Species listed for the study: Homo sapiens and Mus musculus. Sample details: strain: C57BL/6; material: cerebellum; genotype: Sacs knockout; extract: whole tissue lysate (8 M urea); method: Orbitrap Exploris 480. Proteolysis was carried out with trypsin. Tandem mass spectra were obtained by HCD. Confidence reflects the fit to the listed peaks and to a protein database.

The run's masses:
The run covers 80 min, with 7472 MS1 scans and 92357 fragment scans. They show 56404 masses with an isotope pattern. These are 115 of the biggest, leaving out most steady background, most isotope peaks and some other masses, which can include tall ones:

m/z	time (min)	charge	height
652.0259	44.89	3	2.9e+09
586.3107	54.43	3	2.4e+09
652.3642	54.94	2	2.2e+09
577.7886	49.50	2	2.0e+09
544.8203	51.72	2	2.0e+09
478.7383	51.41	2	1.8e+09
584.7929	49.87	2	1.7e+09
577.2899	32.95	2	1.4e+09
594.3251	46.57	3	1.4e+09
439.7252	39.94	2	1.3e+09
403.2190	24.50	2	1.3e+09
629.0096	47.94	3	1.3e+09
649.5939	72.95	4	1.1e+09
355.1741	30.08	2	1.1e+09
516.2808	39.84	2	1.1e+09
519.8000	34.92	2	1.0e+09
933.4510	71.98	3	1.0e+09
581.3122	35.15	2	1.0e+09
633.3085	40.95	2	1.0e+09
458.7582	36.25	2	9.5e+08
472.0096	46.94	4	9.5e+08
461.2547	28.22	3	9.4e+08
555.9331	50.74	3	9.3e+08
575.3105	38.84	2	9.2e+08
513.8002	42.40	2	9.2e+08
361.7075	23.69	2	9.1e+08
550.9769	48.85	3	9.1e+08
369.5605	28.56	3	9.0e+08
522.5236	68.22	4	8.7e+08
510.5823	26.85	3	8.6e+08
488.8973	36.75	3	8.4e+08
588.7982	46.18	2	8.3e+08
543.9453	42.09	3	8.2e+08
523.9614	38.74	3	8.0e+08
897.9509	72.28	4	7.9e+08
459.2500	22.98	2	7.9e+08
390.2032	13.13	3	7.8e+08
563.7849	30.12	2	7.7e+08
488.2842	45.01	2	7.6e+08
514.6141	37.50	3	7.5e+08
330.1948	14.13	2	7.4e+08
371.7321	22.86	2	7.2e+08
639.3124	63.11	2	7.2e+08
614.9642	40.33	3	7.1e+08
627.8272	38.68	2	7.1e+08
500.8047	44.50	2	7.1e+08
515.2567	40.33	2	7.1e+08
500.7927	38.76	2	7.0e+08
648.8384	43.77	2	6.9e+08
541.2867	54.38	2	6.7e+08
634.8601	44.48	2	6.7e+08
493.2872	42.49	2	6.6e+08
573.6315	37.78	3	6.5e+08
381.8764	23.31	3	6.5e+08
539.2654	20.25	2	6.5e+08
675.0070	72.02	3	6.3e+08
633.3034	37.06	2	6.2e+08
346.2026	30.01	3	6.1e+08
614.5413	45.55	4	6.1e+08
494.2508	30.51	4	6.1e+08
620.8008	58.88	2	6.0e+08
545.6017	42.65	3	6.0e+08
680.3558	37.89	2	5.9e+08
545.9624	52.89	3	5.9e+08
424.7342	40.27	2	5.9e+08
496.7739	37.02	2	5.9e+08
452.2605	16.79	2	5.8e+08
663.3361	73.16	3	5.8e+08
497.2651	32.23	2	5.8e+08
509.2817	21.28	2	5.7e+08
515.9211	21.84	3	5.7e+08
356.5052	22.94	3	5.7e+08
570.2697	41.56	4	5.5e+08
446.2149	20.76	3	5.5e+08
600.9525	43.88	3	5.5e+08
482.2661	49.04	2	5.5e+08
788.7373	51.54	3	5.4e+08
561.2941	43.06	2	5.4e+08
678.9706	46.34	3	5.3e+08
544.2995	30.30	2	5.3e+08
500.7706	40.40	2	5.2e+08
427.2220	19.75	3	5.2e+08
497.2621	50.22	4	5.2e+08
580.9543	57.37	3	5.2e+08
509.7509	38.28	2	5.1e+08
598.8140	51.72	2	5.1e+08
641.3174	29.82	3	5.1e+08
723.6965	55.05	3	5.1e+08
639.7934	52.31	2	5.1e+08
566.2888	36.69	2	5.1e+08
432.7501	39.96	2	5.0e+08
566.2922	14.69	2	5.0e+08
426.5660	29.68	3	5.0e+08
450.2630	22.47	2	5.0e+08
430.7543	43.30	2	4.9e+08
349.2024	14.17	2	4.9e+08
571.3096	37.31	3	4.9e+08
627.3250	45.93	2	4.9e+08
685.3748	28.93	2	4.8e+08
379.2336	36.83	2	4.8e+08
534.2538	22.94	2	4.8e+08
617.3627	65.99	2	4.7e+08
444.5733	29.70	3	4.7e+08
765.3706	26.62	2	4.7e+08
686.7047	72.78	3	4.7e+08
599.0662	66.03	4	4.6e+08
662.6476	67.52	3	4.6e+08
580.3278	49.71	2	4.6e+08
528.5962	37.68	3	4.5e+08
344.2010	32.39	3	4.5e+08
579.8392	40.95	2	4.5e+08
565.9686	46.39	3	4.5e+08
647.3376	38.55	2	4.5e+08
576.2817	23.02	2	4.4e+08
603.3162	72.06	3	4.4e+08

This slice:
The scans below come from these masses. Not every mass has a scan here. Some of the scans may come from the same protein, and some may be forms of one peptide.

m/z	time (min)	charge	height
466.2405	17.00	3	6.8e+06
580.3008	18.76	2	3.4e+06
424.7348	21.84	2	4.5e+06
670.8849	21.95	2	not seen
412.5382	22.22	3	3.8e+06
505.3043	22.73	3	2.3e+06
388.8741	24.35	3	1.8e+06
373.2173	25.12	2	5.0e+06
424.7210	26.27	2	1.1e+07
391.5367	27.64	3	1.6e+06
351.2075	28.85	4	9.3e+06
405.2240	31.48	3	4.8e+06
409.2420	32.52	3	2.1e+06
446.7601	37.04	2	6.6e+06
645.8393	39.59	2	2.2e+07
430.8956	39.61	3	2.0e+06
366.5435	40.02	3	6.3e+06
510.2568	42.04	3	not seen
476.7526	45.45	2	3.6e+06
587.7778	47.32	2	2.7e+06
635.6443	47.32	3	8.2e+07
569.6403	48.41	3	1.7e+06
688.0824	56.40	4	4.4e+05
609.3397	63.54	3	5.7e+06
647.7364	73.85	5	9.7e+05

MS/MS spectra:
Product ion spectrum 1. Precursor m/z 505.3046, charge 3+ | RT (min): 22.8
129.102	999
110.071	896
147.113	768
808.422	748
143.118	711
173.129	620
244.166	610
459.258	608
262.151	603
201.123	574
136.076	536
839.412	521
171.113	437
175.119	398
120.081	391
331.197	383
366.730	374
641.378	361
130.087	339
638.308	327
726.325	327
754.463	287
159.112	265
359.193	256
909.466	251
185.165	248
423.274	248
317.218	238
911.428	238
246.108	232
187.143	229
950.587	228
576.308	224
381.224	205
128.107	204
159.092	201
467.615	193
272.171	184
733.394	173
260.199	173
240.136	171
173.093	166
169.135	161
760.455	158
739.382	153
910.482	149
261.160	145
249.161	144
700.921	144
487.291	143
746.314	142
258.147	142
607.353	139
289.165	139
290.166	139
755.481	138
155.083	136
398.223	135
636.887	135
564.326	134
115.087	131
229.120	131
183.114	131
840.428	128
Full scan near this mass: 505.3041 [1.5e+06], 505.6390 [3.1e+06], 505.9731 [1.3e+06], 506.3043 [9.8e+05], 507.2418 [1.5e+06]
Top candidate: IGAHGKPVIFLHPK (99%)
Protein: Methylmalonyl-CoA epimerase, mitochondrial (Mcee, Q9D1I5)
Fragment assignments: 147.113 (y1), 244.166 (y2), 381.224 (y3), 641.378 (y5), 754.463 (y6), 950.587 (y8), 636.887 (y11²⁺), 700.921 (y13²⁺), 171.113 (b2), 564.326 (b6), 331.197 (b7²⁺), 760.455 (b8), 129.102 (y1-H2O), 130.087 (y1-NH3), 143.118 (a2), 110.071 (H immonium), 120.081 (F immonium)

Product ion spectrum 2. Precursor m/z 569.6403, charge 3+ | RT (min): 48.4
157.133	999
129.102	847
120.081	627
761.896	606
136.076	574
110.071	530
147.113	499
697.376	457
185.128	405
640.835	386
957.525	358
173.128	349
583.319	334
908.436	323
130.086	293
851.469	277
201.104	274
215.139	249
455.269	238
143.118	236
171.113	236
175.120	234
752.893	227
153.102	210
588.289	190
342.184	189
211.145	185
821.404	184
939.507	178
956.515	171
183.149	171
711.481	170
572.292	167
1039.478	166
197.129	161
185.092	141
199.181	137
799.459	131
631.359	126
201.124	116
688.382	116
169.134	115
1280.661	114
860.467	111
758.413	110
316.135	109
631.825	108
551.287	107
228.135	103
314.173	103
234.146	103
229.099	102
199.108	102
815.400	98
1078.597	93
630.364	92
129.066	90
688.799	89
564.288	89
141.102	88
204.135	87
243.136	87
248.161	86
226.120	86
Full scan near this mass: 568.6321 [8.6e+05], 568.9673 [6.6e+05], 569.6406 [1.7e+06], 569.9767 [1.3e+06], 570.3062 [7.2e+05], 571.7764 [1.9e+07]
Top candidate: ALELDSNLYRIGQSK (99%)
Protein: Myosin-9 (Myh9, Q8VDD5)
Fragment assignments: 147.113 (y1), 234.146 (y2), 851.469 (y7), 1078.597 (y9), 583.319 (y10²⁺), 1280.661 (y11), 640.835 (y11²⁺), 697.376 (y12²⁺), 761.896 (y13²⁺), 185.128 (b2), 314.173 (b3), 129.102 (y1-H2O), 130.086 (y1-NH3), 631.825 (y11-H2O²⁺), 752.893 (y13-H2O²⁺), 157.133 (a2), 455.269 (int(RIGQ)), 136.076 (Y immonium)

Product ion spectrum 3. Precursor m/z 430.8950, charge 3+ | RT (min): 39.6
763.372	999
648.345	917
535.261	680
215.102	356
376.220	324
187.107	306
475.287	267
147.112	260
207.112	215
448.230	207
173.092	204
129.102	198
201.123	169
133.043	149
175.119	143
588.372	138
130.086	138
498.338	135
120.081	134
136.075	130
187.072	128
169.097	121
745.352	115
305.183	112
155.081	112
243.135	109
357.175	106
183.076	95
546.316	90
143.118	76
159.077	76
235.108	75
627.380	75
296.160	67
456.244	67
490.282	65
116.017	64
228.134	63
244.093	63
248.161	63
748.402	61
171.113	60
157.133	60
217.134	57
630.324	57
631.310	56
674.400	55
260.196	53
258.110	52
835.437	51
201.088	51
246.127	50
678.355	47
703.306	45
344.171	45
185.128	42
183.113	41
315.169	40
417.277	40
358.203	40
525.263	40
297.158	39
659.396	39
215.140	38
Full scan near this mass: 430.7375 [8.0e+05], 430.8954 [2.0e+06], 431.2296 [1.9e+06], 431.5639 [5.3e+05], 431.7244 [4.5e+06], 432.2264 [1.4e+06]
Top candidate: LGGEVSC[Carbamidomethyl]LVAGTK (99%)
Protein: Electron transfer flavoprotein subunit alpha, mitochondrial (Etfa, Q99LC5)
Fragment assignments: 147.112 (y1), 248.161 (y2), 305.183 (y3), 376.220 (y4), 475.287 (y5), 588.372 (y6), 748.402 (y7), 835.437 (y8), 171.113 (b2), 228.134 (b3), 357.175 (b4), 456.244 (b5), 703.306 (b7), 129.102 (y1-H2O), 130.086 (y1-NH3), 358.203 (y4-H2O), 525.263 (b6-H2O), 143.118 (a2), 244.093 (int(GGE)), 133.043 (C(cam) immonium)

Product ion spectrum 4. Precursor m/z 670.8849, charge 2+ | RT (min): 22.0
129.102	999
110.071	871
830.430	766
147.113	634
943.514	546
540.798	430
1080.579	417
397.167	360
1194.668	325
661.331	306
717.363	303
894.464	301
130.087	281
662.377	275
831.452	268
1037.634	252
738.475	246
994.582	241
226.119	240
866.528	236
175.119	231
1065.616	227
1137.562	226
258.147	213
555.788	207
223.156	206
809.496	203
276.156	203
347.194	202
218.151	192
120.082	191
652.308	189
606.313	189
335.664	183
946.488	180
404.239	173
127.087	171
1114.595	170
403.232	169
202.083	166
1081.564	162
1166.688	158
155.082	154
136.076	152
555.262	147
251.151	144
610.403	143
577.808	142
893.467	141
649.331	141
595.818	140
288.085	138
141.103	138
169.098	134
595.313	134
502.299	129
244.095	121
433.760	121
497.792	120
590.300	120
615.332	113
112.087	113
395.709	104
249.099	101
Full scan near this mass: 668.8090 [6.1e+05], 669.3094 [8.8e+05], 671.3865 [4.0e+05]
Top candidate: RLQLVQAGQAEK (99%)
Protein: Phenylalanine--tRNA ligase alpha subunit (Farsa, Q8C0C7)
Fragment assignments: 147.113 (y1), 276.156 (y2), 347.194 (y3), 830.430 (y8), 943.514 (y9), 610.403 (b5), 738.475 (b6), 809.496 (b7), 866.528 (b8), 433.760 (b8²⁺), 994.582 (b9), 497.792 (b9²⁺), 1065.616 (b10), 1194.668 (b11), 129.102 (y1-H2O), 130.087 (y1-NH3), 258.147 (y2-H2O), 662.377 (precursor-NH3²⁺), 112.087 (R-NH3 immonium)

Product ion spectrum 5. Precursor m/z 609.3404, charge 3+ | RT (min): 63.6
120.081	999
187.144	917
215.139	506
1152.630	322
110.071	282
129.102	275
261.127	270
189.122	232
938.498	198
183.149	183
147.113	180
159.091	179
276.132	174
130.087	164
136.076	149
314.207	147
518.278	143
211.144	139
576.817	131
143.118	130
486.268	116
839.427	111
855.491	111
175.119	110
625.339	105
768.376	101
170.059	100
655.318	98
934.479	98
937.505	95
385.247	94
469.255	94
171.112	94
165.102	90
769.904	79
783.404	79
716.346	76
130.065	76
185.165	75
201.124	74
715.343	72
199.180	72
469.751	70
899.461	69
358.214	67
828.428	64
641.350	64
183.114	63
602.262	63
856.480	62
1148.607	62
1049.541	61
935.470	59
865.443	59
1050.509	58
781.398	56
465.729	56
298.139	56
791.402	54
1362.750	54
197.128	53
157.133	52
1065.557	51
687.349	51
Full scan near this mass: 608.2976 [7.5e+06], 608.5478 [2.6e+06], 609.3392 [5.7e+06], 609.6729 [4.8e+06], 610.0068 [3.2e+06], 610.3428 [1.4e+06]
Top candidate: TIVAINKDPEAPIFQVA (99%)
Protein: Electron transfer flavoprotein subunit alpha, mitochondrial (Etfa, Q99LC5)
Fragment assignments: 189.122 (y2), 215.139 (b2), 314.207 (b3), 385.247 (b4), 855.491 (b8), 1152.630 (b11), 576.817 (b11²⁺), 625.339 (b12²⁺), 1362.750 (b13), 171.112 (y2-H2O), 197.128 (b2-H2O), 187.144 (a2), 183.149 (int(PI-CO)), 211.144 (int(PI)), 276.132 (int(FQ)), 298.139 (int(PEA)), 358.214 (int(PIF)), 486.268 (int(PIFQ)), 120.081 (F immonium)

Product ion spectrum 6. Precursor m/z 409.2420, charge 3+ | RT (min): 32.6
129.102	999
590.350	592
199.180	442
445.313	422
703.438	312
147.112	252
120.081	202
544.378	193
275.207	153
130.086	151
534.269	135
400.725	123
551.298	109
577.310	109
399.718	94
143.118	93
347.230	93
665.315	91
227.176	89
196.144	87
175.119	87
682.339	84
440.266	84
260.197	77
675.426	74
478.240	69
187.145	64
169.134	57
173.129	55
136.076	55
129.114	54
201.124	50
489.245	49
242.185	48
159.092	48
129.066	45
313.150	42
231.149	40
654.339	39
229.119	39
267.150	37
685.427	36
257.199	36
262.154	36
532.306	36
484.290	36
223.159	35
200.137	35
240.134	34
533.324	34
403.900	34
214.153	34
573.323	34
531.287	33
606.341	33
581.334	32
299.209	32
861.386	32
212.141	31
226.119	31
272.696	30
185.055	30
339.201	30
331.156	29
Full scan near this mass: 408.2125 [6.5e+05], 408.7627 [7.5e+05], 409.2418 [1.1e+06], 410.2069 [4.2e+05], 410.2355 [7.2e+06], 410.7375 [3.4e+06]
Top candidate: KFFQMVGLKK (99%)
Protein: Parvalbumin alpha (Pvalb, P32848)
Fragment assignments: 147.112 (y1), 275.207 (y2), 445.313 (y4), 223.159 (y4²⁺), 544.378 (y5), 272.696 (y5²⁺), 675.426 (y6), 551.298 (b4), 682.339 (b5), 129.102 (y1-H2O), 130.086 (y1-NH3), 257.199 (y2-H2O), 534.269 (b4-NH3), 267.150 (b4-H2O²⁺), 665.315 (b5-NH3), 654.339 (a5), 299.209 (int(GLK)), 120.081 (F immonium)

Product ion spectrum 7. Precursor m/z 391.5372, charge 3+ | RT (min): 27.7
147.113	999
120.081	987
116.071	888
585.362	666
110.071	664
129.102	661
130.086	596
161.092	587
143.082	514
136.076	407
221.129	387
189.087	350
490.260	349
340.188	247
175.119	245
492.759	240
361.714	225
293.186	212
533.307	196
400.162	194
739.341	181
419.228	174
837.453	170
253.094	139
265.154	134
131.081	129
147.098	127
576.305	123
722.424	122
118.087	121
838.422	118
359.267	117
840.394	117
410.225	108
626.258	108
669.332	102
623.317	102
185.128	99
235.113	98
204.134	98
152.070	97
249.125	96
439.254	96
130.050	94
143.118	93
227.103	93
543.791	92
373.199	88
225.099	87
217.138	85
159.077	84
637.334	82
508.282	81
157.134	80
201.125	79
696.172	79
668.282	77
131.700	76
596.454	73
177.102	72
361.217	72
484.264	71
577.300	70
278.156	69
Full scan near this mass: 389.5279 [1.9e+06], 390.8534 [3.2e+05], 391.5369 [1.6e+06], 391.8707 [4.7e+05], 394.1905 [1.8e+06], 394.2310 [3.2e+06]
Top candidate: STFDHPELVK (99%)
Protein: T-complex protein 1 subunit beta (Cct2, P80314)
Fragment assignments: 147.113 (y1), 359.267 (y3), 585.362 (y5), 293.186 (y5²⁺), 722.424 (y6), 361.714 (y6²⁺), 837.453 (y7), 419.228 (y7²⁺), 492.759 (y8²⁺), 189.087 (b2), 129.102 (y1-H2O), 130.086 (y1-NH3), 410.225 (y7-H2O²⁺), 161.092 (a2), 221.129 (int(TF-CO)), 225.099 (int(DH-CO)), 227.103 (int(PE)), 249.125 (int(TF)), 253.094 (int(DH)), 340.188 (int(PEL)), 400.162 (int(FDH)), 439.254 (int(PELV)), 110.071 (H immonium), 120.081 (F immonium)

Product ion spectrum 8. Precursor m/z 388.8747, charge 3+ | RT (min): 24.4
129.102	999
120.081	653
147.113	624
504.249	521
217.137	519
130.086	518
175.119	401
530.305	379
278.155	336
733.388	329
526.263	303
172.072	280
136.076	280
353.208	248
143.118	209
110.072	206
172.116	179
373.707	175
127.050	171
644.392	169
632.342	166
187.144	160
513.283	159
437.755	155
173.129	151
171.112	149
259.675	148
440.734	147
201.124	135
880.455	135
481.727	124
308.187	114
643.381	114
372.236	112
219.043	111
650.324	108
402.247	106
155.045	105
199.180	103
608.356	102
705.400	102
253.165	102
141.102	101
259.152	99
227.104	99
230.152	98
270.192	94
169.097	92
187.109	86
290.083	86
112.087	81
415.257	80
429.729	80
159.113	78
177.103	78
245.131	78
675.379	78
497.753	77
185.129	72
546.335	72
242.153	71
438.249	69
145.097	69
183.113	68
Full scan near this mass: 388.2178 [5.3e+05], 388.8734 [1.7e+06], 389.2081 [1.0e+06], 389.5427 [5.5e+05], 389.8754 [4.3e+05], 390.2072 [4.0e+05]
Top candidate: LGNFTKPEMK (99%)
Protein: Phosphatidylinositide phosphatase SAC2 (Inpp5f, Q8CDA1)
Fragment assignments: 147.113 (y1), 278.155 (y2), 504.249 (y4), 632.342 (y5), 733.388 (y6), 880.455 (y7), 440.734 (y7²⁺), 497.753 (y8²⁺), 526.263 (y9²⁺), 171.112 (b2), 129.102 (y1-H2O), 130.086 (y1-NH3), 143.118 (a2), 120.081 (F immonium)

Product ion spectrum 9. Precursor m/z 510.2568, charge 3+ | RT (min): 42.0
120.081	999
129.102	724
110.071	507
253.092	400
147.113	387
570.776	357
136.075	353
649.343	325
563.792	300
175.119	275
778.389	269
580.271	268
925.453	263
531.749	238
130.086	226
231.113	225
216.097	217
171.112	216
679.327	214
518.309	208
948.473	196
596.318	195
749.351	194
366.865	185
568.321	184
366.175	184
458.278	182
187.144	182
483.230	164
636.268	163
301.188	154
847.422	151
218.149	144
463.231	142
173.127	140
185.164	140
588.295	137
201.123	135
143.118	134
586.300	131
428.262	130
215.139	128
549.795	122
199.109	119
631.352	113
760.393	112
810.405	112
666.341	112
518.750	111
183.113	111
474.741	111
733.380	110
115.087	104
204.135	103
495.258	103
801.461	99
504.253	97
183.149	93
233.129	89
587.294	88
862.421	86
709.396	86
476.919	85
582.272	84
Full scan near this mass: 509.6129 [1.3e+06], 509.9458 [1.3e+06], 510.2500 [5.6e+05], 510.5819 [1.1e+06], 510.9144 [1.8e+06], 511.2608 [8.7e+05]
Top candidate: QFLSQFEMQSRK (99%)
Protein: Cleavage and polyadenylation specificity factor subunit 6 (Cpsf6, Q6NVF9)
Fragment assignments: 147.113 (y1), 518.309 (y4), 649.343 (y5), 778.389 (y6), 925.453 (y7), 463.231 (y7²⁺), 570.776 (y9²⁺), 129.102 (y1-H2O), 130.086 (y1-NH3), 518.750 (y8-NH3²⁺), 586.300 (b5-H2O), 504.253 (precursor-H2O³⁺), 120.081 (F immonium)

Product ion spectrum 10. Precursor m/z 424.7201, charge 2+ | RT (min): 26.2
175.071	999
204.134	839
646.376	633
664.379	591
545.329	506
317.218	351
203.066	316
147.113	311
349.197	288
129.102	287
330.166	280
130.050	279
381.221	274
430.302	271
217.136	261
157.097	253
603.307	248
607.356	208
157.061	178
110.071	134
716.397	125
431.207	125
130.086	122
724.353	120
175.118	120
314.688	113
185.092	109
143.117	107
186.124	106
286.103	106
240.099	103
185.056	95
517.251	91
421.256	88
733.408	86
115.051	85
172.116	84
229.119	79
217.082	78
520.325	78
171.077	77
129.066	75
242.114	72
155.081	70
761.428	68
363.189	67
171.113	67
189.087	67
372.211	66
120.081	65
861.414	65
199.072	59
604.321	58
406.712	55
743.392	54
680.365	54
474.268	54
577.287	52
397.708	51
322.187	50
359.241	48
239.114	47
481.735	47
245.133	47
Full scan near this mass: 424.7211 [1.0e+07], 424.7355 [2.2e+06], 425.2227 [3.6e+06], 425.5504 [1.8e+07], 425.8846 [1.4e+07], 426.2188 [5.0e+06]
Top candidate: DSTDLLGK (99%)
Protein: Calcium/calmodulin-dependent protein kinase type IV (Camk4, P08414)
Fragment assignments: 147.113 (y1), 204.134 (y2), 317.218 (y3), 430.302 (y4), 545.329 (y5), 646.376 (y6), 733.408 (y7), 203.066 (b2), 129.102 (y1-H2O), 130.086 (y1-NH3), 186.124 (y2-H2O), 314.688 (y6-H2O²⁺), 185.056 (b2-H2O), 286.103 (b3-H2O), 175.071 (a2), 143.117 (int(LG-CO)), 171.077 (int(ST-H2O)), 171.113 (int(LG)), 189.087 (int(ST)), 199.072 (int(TD-H2O)), 217.082 (int(TD)), 229.119 (int(DL)), 330.166 (int(TDL))

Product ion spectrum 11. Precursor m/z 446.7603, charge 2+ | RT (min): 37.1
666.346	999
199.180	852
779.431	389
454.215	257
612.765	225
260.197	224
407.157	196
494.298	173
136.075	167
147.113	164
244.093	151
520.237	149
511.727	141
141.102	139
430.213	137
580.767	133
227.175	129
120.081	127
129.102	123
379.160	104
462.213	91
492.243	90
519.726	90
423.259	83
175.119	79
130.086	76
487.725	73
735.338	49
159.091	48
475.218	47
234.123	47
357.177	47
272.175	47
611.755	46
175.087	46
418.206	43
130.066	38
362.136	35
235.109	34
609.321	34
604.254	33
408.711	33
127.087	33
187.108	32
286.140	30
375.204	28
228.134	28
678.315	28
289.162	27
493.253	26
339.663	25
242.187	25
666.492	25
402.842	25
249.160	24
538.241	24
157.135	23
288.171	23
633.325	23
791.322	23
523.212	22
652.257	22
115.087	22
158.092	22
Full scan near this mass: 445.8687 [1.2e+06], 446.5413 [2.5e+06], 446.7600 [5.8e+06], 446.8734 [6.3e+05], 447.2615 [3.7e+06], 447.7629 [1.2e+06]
Top candidate: IIGDAYLK (99%)
Protein: Phosphatidylinositide phosphatase SAC2 (Inpp5f, Q8CDA1)
Fragment assignments: 147.113 (y1), 260.197 (y2), 423.259 (y3), 494.298 (y4), 609.321 (y5), 666.346 (y6), 779.431 (y7), 227.175 (b2), 633.325 (b6), 129.102 (y1-H2O), 130.086 (y1-NH3), 242.187 (y2-H2O), 199.180 (a2), 235.109 (int(AY)), 244.093 (int(GDA)), 286.140 (int(IGD)), 357.177 (int(IGDA)), 407.157 (int(GDAY)), 136.075 (Y immonium)

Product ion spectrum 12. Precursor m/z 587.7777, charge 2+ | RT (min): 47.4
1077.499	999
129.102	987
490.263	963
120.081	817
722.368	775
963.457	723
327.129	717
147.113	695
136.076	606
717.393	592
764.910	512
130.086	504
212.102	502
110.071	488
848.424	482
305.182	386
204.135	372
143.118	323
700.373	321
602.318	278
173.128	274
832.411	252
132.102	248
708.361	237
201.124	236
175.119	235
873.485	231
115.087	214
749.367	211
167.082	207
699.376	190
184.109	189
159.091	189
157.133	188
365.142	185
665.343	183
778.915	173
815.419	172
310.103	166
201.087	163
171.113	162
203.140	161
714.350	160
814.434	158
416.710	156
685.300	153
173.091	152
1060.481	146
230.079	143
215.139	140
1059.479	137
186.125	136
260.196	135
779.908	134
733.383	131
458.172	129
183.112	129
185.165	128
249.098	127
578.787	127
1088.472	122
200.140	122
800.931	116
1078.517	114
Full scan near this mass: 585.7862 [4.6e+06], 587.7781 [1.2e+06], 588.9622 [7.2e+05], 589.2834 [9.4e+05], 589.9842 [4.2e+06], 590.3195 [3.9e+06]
Top candidate: PNDMQVGQTGK (99%)
Protein: Electron transfer flavoprotein subunit alpha, mitochondrial (Etfa, Q99LC5)
Fragment assignments: 147.113 (y1), 204.135 (y2), 305.182 (y3), 490.263 (y5), 717.393 (y7), 848.424 (y8), 963.457 (y9), 1077.499 (y10), 212.102 (b2), 327.129 (b3), 458.172 (b4), 685.300 (b6), 129.102 (y1-H2O), 130.086 (y1-NH3), 186.125 (y2-H2O), 699.376 (y7-H2O), 700.373 (y7-NH3), 1059.479 (y10-H2O), 1060.481 (y10-NH3), 310.103 (b3-NH3), 184.109 (a2), 230.079 (int(ND))

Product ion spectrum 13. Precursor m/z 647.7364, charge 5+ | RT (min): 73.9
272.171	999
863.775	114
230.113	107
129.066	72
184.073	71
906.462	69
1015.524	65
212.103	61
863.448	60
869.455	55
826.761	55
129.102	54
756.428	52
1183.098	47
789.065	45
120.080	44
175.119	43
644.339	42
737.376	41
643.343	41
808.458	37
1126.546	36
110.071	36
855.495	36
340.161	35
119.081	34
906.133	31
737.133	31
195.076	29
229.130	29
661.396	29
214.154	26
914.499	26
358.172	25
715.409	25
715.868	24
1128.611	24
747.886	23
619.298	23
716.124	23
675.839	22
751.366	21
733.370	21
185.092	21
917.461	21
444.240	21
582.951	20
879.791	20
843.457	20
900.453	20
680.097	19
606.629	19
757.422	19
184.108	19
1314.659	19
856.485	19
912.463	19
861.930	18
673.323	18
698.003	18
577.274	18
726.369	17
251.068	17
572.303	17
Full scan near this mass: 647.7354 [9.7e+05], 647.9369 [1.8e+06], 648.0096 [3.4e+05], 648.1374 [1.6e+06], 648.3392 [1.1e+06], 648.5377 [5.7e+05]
Top candidate: GATQQILDEAERSLHDALC[Carbamidomethyl]VLAQTVKDPR (90%)
Protein: T-complex protein 1 subunit beta (Cct2, P80314)
Fragment assignments: 175.119 (y1), 272.171 (y2), 715.409 (y6), 914.499 (y8), 129.066 (b2), 230.113 (b3), 358.172 (b4), 212.103 (b3-H2O), 340.161 (b4-H2O), 747.886 (b14-H2O²⁺), 110.071 (H immonium)

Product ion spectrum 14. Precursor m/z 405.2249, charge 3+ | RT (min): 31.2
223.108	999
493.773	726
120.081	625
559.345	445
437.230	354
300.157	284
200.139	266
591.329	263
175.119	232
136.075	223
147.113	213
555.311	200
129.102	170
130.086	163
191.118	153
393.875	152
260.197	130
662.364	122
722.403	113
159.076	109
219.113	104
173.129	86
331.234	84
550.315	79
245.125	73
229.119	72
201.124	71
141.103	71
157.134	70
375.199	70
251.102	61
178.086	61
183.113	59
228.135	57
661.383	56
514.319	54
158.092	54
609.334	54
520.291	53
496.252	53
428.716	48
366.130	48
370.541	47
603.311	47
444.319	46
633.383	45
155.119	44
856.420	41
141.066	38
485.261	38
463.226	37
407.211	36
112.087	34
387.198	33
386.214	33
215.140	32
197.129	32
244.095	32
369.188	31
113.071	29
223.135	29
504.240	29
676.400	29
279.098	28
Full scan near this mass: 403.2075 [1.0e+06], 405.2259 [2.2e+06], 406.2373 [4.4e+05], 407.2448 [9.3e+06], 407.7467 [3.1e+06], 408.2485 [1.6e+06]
Top candidate: NLLNRVEAER (99%)
Protein: Ecotropic viral integration site 5 like (Evi5l, H3BKQ3)
Fragment assignments: 175.119 (y1), 375.199 (y3), 504.240 (y4), 603.311 (y5), 437.230 (y7²⁺), 493.773 (y8²⁺), 550.315 (y9²⁺), 228.135 (b2), 158.092 (y1-NH3), 856.420 (y7-NH3), 428.716 (y7-NH3²⁺), 485.261 (y8-NH3²⁺), 200.139 (a2), 300.157 (int(VEA)), 112.087 (R-NH3 immonium)

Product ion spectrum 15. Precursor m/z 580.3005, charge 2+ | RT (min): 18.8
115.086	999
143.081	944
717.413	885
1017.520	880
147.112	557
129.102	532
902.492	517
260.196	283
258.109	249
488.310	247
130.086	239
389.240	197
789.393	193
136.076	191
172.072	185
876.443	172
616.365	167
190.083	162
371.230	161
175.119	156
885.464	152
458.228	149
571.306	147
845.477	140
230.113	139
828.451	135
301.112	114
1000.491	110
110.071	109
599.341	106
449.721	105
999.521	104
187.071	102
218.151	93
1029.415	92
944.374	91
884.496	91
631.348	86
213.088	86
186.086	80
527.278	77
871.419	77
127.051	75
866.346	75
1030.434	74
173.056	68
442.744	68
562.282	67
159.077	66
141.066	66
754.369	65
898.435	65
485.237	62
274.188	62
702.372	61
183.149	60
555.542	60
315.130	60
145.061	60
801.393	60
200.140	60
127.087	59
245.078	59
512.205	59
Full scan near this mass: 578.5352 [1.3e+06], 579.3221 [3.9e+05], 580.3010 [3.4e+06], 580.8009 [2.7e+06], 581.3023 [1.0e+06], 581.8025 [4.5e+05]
Top candidate: AADGQTQVEIK (99%)
Protein: Stress-70 protein, mitochondrial (Hspa9, P38647)
Fragment assignments: 147.112 (y1), 260.196 (y2), 389.240 (y3), 488.310 (y4), 616.365 (y5), 717.413 (y6), 845.477 (y7), 902.492 (y8), 1017.520 (y9), 143.081 (b2), 258.109 (b3), 315.130 (b4), 129.102 (y1-H2O), 130.086 (y1-NH3), 371.230 (y3-H2O), 599.341 (y5-NH3), 828.451 (y7-NH3), 885.464 (y8-NH3), 442.744 (y8-H2O²⁺), 1000.491 (y9-NH3), 115.086 (a2), 230.113 (a3), 145.061 (int(DG-CO)), 159.077 (int(AD-CO)), 173.056 (int(DG)), 186.086 (int(GQ)), 187.071 (int(AD)), 301.112 (int(DGQ))

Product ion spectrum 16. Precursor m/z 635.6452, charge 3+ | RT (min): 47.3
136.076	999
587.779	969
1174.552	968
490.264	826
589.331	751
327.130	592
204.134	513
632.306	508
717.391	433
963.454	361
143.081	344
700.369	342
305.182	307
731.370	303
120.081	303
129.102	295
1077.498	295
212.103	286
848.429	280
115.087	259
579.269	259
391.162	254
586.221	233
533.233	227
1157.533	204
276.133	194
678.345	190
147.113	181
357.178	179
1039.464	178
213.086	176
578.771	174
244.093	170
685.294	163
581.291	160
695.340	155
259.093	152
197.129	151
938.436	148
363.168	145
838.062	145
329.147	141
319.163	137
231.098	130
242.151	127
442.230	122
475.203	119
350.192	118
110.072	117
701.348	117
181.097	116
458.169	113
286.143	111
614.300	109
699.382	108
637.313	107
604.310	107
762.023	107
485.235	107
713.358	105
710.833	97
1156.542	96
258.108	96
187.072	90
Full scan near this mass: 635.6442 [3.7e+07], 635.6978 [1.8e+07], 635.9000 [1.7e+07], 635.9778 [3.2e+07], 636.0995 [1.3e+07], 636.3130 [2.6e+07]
Relative to scan 12, the neutral mass is about 730.37 Da heavier. The two peak together, so the shorter may have broken off the longer in the ion source. Recurring here: that scan's y1, y2, y3, y5, y7, y8, y9 and y10.
Top candidate: AAVDAGFVPNDMQVGQTGK (99%)
Protein: Electron transfer flavoprotein subunit alpha, mitochondrial (Etfa, Q99LC5)
Fragment assignments: 147.113 (y1), 204.134 (y2), 305.182 (y3), 490.264 (y5), 589.331 (y6), 717.391 (y7), 848.429 (y8), 963.454 (y9), 1077.498 (y10), 1174.552 (y11), 587.779 (y11²⁺), 637.313 (y12²⁺), 143.081 (b2), 242.151 (b3), 357.178 (b4), 485.235 (b6), 632.306 (b7), 731.370 (b8), 129.102 (y1-H2O), 699.382 (y7-H2O), 350.192 (y7-H2O²⁺), 1156.542 (y11-H2O), 1157.533 (y11-NH3), 578.771 (y11-H2O²⁺), 579.269 (y11-NH3²⁺), 713.358 (b8-H2O), 115.087 (a2), 604.310 (a7), 187.072 (int(DA)), 197.129 (int(VP)), 212.103 (int(PN)), 244.093 (int(DAG)), 276.133 (int(AGF)), 327.130 (int(PND)), 391.162 (int(DAGF)), 458.169 (int(PNDM)), 685.294 (int(PNDMQV)), 120.081 (F immonium)

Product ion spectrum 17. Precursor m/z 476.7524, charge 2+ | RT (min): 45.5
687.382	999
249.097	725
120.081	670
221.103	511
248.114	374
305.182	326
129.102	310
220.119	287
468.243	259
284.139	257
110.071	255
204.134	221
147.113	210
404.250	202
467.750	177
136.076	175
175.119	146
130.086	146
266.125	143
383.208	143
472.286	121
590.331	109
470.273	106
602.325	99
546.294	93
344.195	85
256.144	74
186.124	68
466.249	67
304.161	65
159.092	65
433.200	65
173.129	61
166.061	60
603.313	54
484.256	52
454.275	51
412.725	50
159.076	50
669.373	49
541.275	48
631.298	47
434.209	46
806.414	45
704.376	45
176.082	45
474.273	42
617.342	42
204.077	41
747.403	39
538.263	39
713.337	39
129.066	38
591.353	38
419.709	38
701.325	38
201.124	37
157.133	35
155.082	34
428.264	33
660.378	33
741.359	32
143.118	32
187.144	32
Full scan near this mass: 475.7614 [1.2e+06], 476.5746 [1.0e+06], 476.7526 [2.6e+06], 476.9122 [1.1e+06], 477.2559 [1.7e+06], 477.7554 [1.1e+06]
Top candidate: QHPWVTGK (99%)
Protein: Calcium/calmodulin-dependent protein kinase type IV (Camk4, P08414)
Fragment assignments: 147.113 (y1), 204.134 (y2), 305.182 (y3), 404.250 (y4), 590.331 (y5), 687.382 (y6), 344.195 (y6²⁺), 412.725 (y7²⁺), 266.125 (b2), 129.102 (y1-H2O), 130.086 (y1-NH3), 186.124 (y2-H2O), 669.373 (y6-H2O), 248.114 (b2-H2O), 249.097 (b2-NH3), 631.298 (b5-NH3), 467.750 (precursor-H2O²⁺), 468.243 (precursor-NH3²⁺), 159.076 (int(TG)), 173.129 (int(VT-CO)), 201.124 (int(VT)), 256.144 (int(PW-CO)), 284.139 (int(PW)), 383.208 (int(PWV)), 484.256 (int(PWVT)), 541.275 (int(PWVTG)), 110.071 (H immonium), 159.092 (W immonium)

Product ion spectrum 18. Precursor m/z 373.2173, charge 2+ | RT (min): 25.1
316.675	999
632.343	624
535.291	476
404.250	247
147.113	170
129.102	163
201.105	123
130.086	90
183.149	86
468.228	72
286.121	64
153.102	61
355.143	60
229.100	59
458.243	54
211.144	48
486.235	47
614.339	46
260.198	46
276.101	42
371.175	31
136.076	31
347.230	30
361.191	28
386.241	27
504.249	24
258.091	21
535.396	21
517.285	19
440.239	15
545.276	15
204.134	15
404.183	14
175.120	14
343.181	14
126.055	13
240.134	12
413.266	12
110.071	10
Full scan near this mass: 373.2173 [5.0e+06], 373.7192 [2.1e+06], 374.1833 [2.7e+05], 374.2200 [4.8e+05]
Top candidate: LPMGSIK (99%)
Protein: Ubiquitin domain-containing protein UBFD1 (Ubfd1, Q78JW9)
Fragment assignments: 147.113 (y1), 260.198 (y2), 347.230 (y3), 404.250 (y4), 535.291 (y5), 632.343 (y6), 316.675 (y6²⁺), 211.144 (b2), 486.235 (b5), 129.102 (y1-H2O), 130.086 (y1-NH3), 386.241 (y4-H2O), 517.285 (y5-H2O), 614.339 (y6-H2O), 468.228 (b5-H2O), 183.149 (a2), 458.243 (a5), 201.105 (int(PM-CO)), 229.100 (int(PM)), 258.091 (int(MGS-H2O)), 276.101 (int(MGS)), 286.121 (int(PMG))

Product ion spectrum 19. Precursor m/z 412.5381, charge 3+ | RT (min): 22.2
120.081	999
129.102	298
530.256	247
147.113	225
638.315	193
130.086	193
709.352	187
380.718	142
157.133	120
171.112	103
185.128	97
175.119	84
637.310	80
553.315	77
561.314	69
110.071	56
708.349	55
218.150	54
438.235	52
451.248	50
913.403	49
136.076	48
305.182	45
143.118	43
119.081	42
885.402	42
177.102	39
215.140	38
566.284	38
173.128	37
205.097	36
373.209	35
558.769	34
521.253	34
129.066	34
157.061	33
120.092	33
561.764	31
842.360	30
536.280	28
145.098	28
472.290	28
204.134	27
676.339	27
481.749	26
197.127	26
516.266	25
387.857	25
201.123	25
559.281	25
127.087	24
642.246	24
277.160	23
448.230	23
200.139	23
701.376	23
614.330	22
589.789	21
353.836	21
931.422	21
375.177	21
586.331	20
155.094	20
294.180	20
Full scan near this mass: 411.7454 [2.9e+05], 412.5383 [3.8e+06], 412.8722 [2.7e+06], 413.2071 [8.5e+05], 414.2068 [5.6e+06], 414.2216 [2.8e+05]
Top candidate: GFS[Dehydrated]SDARDLSAK (85%); GFSS[Dehydrated]DARDLSAK (5%)
The doubt is over which residue is modified.
Protein: Parvalbumin alpha (Pvalb, P32848)
Fragment assignments (top candidate): 147.113 (y1), 218.150 (y2), 305.182 (y3), 380.718 (y7²⁺), 438.235 (y8²⁺), 481.749 (y9²⁺), 516.266 (y10²⁺), 589.789 (y11²⁺), 205.097 (b2), 931.422 (b9), 129.102 (y1-H2O), 130.086 (y1-NH3), 200.139 (y2-H2O), 201.123 (y2-NH3), 177.102 (a2), 129.066 (int(S[Dehydrated]S-CO)), 157.061 (int(S[Dehydrated]S)), 120.081 (F immonium)

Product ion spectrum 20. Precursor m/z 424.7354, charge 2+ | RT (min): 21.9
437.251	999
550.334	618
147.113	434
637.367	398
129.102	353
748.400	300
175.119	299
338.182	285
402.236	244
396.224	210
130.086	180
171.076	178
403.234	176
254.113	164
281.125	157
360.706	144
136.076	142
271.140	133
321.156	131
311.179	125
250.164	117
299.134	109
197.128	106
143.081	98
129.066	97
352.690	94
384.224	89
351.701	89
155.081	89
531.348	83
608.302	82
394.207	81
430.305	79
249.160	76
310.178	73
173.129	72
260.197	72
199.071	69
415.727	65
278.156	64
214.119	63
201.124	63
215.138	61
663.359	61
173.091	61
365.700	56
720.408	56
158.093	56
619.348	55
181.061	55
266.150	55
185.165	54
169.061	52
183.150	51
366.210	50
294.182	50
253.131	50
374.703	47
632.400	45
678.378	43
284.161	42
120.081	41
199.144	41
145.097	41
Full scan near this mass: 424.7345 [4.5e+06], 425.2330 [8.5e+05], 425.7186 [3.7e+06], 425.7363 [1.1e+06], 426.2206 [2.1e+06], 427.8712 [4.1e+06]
Top candidate: GAT[Dehydrated]SIVYR (90%)
Protein: Calcium/calmodulin-dependent protein kinase type IV (Camk4, P08414)
Fragment assignments: 175.119 (y1), 338.182 (y2), 437.251 (y3), 550.334 (y4), 637.367 (y5), 720.408 (y6), 360.706 (y6²⁺), 396.224 (y7²⁺), 129.066 (b2), 299.134 (b4), 158.093 (y1-NH3), 321.156 (y2-NH3), 310.178 (y5-H2O²⁺), 351.701 (y6-H2O²⁺), 281.125 (b4-H2O), 394.207 (b5-H2O), 271.140 (a4), 415.727 (precursor-H2O²⁺), 143.081 (int(T[Dehydrated]S-CO)), 155.081 (int(AT[Dehydrated])), 171.076 (int(T[Dehydrated]S)), 173.129 (int(SI-CO)), 201.124 (int(SI)), 266.150 (int(T[Dehydrated]SI-H2O)), 284.161 (int(T[Dehydrated]SI)), 136.076 (Y immonium)

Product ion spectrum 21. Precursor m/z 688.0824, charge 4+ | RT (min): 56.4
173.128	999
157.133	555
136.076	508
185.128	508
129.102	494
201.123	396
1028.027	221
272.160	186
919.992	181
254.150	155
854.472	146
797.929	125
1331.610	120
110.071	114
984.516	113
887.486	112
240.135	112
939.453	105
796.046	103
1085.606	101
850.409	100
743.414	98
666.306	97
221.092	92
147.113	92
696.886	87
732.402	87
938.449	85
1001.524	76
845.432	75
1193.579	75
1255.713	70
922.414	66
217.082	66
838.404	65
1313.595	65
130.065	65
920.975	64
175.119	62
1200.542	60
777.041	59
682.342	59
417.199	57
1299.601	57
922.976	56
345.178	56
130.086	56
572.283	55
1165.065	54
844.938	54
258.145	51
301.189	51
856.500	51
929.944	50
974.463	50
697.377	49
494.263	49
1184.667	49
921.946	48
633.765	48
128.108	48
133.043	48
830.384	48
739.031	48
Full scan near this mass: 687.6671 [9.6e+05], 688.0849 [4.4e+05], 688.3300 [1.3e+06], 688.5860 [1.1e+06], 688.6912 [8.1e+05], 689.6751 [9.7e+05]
Top candidate: TVYGGGC[Carbamidomethyl]SEMLMAHAVTQLANRTPGK (99%)
Protein: T-complex protein 1 subunit beta (Cct2, P80314)
Fragment assignments: 147.113 (y1), 301.189 (y3), 743.414 (y7), 856.500 (y8), 1085.606 (y10), 1184.667 (y11), 1255.713 (y12), 696.886 (y13²⁺), 732.402 (y14²⁺), 797.929 (y15²⁺), 854.472 (y16²⁺), 919.992 (y17²⁺), 984.516 (y18²⁺), 1028.027 (y19²⁺), 739.031 (y20³⁺), 1165.065 (y22²⁺), 777.041 (y22³⁺), 1193.579 (y23²⁺), 796.046 (y23³⁺), 850.409 (y24³⁺), 201.123 (b2), 129.102 (y1-H2O), 130.086 (y1-NH3), 173.128 (a2), 157.133 (int(LA-CO)), 185.128 (int(LA)), 217.082 (int(SE)), 221.092 (int(YG)), 254.150 (int(AVT-H2O)), 272.160 (int(AVT)), 110.071 (H immonium), 133.043 (C(cam) immonium), 136.076 (Y immonium)

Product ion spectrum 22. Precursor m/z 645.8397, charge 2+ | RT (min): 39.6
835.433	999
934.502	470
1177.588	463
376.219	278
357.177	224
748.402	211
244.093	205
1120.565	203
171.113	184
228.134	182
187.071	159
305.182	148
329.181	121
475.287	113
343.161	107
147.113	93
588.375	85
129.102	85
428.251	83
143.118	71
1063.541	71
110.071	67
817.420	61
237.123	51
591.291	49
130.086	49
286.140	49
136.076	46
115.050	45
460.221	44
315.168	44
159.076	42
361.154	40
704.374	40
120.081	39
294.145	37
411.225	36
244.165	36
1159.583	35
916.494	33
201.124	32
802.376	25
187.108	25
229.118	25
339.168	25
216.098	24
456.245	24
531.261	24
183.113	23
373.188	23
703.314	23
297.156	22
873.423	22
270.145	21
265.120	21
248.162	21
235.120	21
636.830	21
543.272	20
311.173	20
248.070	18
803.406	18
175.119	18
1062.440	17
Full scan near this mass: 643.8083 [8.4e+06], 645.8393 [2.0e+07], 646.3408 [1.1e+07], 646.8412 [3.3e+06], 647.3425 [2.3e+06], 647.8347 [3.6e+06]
Same neutral mass as scan 3, at another charge and at about the same time. Shared peaks include scan 3's y1, y2, y3, y4, y5, y6, y7 and y8.
Top candidate: LGGEVSC[Carbamidomethyl]LVAGTK (99%)
Protein: Electron transfer flavoprotein subunit alpha, mitochondrial (Etfa, Q99LC5)
Fragment assignments: 147.113 (y1), 248.162 (y2), 305.182 (y3), 376.219 (y4), 475.287 (y5), 588.375 (y6), 748.402 (y7), 835.433 (y8), 934.502 (y9), 1063.541 (y10), 1120.565 (y11), 1177.588 (y12), 171.113 (b2), 228.134 (b3), 357.177 (b4), 456.245 (b5), 543.272 (b6), 703.314 (b7), 129.102 (y1-H2O), 130.086 (y1-NH3), 817.420 (y8-H2O), 916.494 (y9-H2O), 1159.583 (y12-H2O), 339.168 (b4-H2O), 143.118 (a2), 329.181 (a4), 428.251 (a5), 636.830 (precursor-H2O²⁺), 115.050 (int(GG)), 159.076 (int(GT)), 187.071 (int(GE)), 187.108 (int(VS)), 201.124 (int(EV-CO)), 229.118 (int(EV)), 244.093 (int(GGE)), 248.070 (int(SC[Carbamidomethyl])), 286.140 (int(GEV)), 343.161 (int(GGEV)), 361.154 (int(SC[Carbamidomethyl]L)), 373.188 (int(C[Carbamidomethyl]LV)), 460.221 (int(VSC[Carbamidomethyl]L))

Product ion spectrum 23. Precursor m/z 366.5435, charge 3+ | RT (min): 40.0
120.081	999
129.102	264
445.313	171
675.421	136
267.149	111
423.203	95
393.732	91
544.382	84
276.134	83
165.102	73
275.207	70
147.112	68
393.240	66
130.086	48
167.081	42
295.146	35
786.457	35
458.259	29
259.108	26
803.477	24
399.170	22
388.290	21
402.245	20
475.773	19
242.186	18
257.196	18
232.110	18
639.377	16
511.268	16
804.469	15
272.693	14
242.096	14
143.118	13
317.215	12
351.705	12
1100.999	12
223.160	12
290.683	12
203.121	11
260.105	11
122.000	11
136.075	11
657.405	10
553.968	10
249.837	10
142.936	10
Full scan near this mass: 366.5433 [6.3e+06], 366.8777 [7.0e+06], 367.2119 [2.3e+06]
Relative to scan 6, the neutral mass is about 128.10 Da lighter. The peaks in common include that scan's y1, y2, y4, y4²⁺, y5, y5²⁺ and y6. Shifted by that mass: that scan's b4 to 423.203 (b3 here).
Top candidate: FFQMVGLKK (99%)
Protein: Parvalbumin alpha (Pvalb, P32848)
Fragment assignments: 147.112 (y1), 275.207 (y2), 388.290 (y3), 445.313 (y4), 223.160 (y4²⁺), 544.382 (y5), 272.693 (y5²⁺), 675.421 (y6), 803.477 (y7), 402.245 (y7²⁺), 475.773 (y8²⁺), 295.146 (b2), 423.203 (b3), 129.102 (y1-H2O), 130.086 (y1-NH3), 257.196 (y2-H2O), 786.457 (y7-NH3), 393.732 (y7-NH3²⁺), 267.149 (a2), 232.110 (int(QM-CO)), 242.186 (int(LK)), 260.105 (int(QM)), 276.134 (int(FQ)), 120.081 (F immonium)

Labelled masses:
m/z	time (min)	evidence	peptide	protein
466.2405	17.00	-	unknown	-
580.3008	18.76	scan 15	AADGQTQVEIK	Hspa9
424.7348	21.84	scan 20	GAT[Dehydrated]SIVYR	Camk4
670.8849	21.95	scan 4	RLQLVQAGQAEK	Farsa
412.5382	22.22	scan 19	GFS[Dehydrated]SDARDLSAK (site uncertain)	Pvalb
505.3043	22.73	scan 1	IGAHGKPVIFLHPK	Mcee
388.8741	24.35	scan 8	LGNFTKPEMK	Inpp5f
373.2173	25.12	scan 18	LPMGSIK	Ubfd1
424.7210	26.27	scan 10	DSTDLLGK	Camk4
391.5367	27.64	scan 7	STFDHPELVK	Cct2
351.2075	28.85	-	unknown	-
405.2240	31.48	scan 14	NLLNRVEAER	Evi5l
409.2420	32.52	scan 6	KFFQMVGLKK	Pvalb
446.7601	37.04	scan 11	IIGDAYLK	Inpp5f
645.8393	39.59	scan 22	LGGEVSC[Carbamidomethyl]LVAGTK	Etfa
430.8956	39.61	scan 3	LGGEVSC[Carbamidomethyl]LVAGTK	Etfa
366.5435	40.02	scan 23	FFQMVGLKK	Pvalb
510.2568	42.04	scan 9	QFLSQFEMQSRK	Cpsf6
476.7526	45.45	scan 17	QHPWVTGK	Camk4
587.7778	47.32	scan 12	PNDMQVGQTGK	Etfa
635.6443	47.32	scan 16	AAVDAGFVPNDMQVGQTGK	Etfa
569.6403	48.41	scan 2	ALELDSNLYRIGQSK	Myh9
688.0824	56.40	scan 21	TVYGGGC[Carbamidomethyl]SEMLMAHAVTQLANRTPGK	Cct2
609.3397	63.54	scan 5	TIVAINKDPEAPIFQVA	Etfa
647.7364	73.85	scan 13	GATQQILDEAERSLHDALC[Carbamidomethyl]VLAQTVKDPR	Cct2

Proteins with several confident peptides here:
- Scans 3, 5, 12, 16 and 22: 4 peptides of Electron transfer flavoprotein subunit alpha, mitochondrial (Etfa, Q99LC5). These scans cover residues 47-59, 250-268 and 295-311 of its 333 residues.
- Scans 6, 19 and 23: 3 peptides of Parvalbumin alpha (Pvalb, P32848). These scans cover residues 29-38 and 70-81 of its 110 residues.
- Scans 7, 13 and 21: 3 peptides of T-complex protein 1 subunit beta (Cct2, P80314). These scans cover residues 333-342 and 377-431 of its 535 residues.
- Scans 8 and 11: 2 peptides of Phosphatidylinositide phosphatase SAC2 (Inpp5f, Q8CDA1). These scans cover residues 386-393 and 803-812 of its 1132 residues.
- Scans 10, 17 and 20: 3 peptides of Calcium/calmodulin-dependent protein kinase type IV (Camk4, P08414). These scans cover residues 51-58, 292-299 and 363-370 of its 469 residues.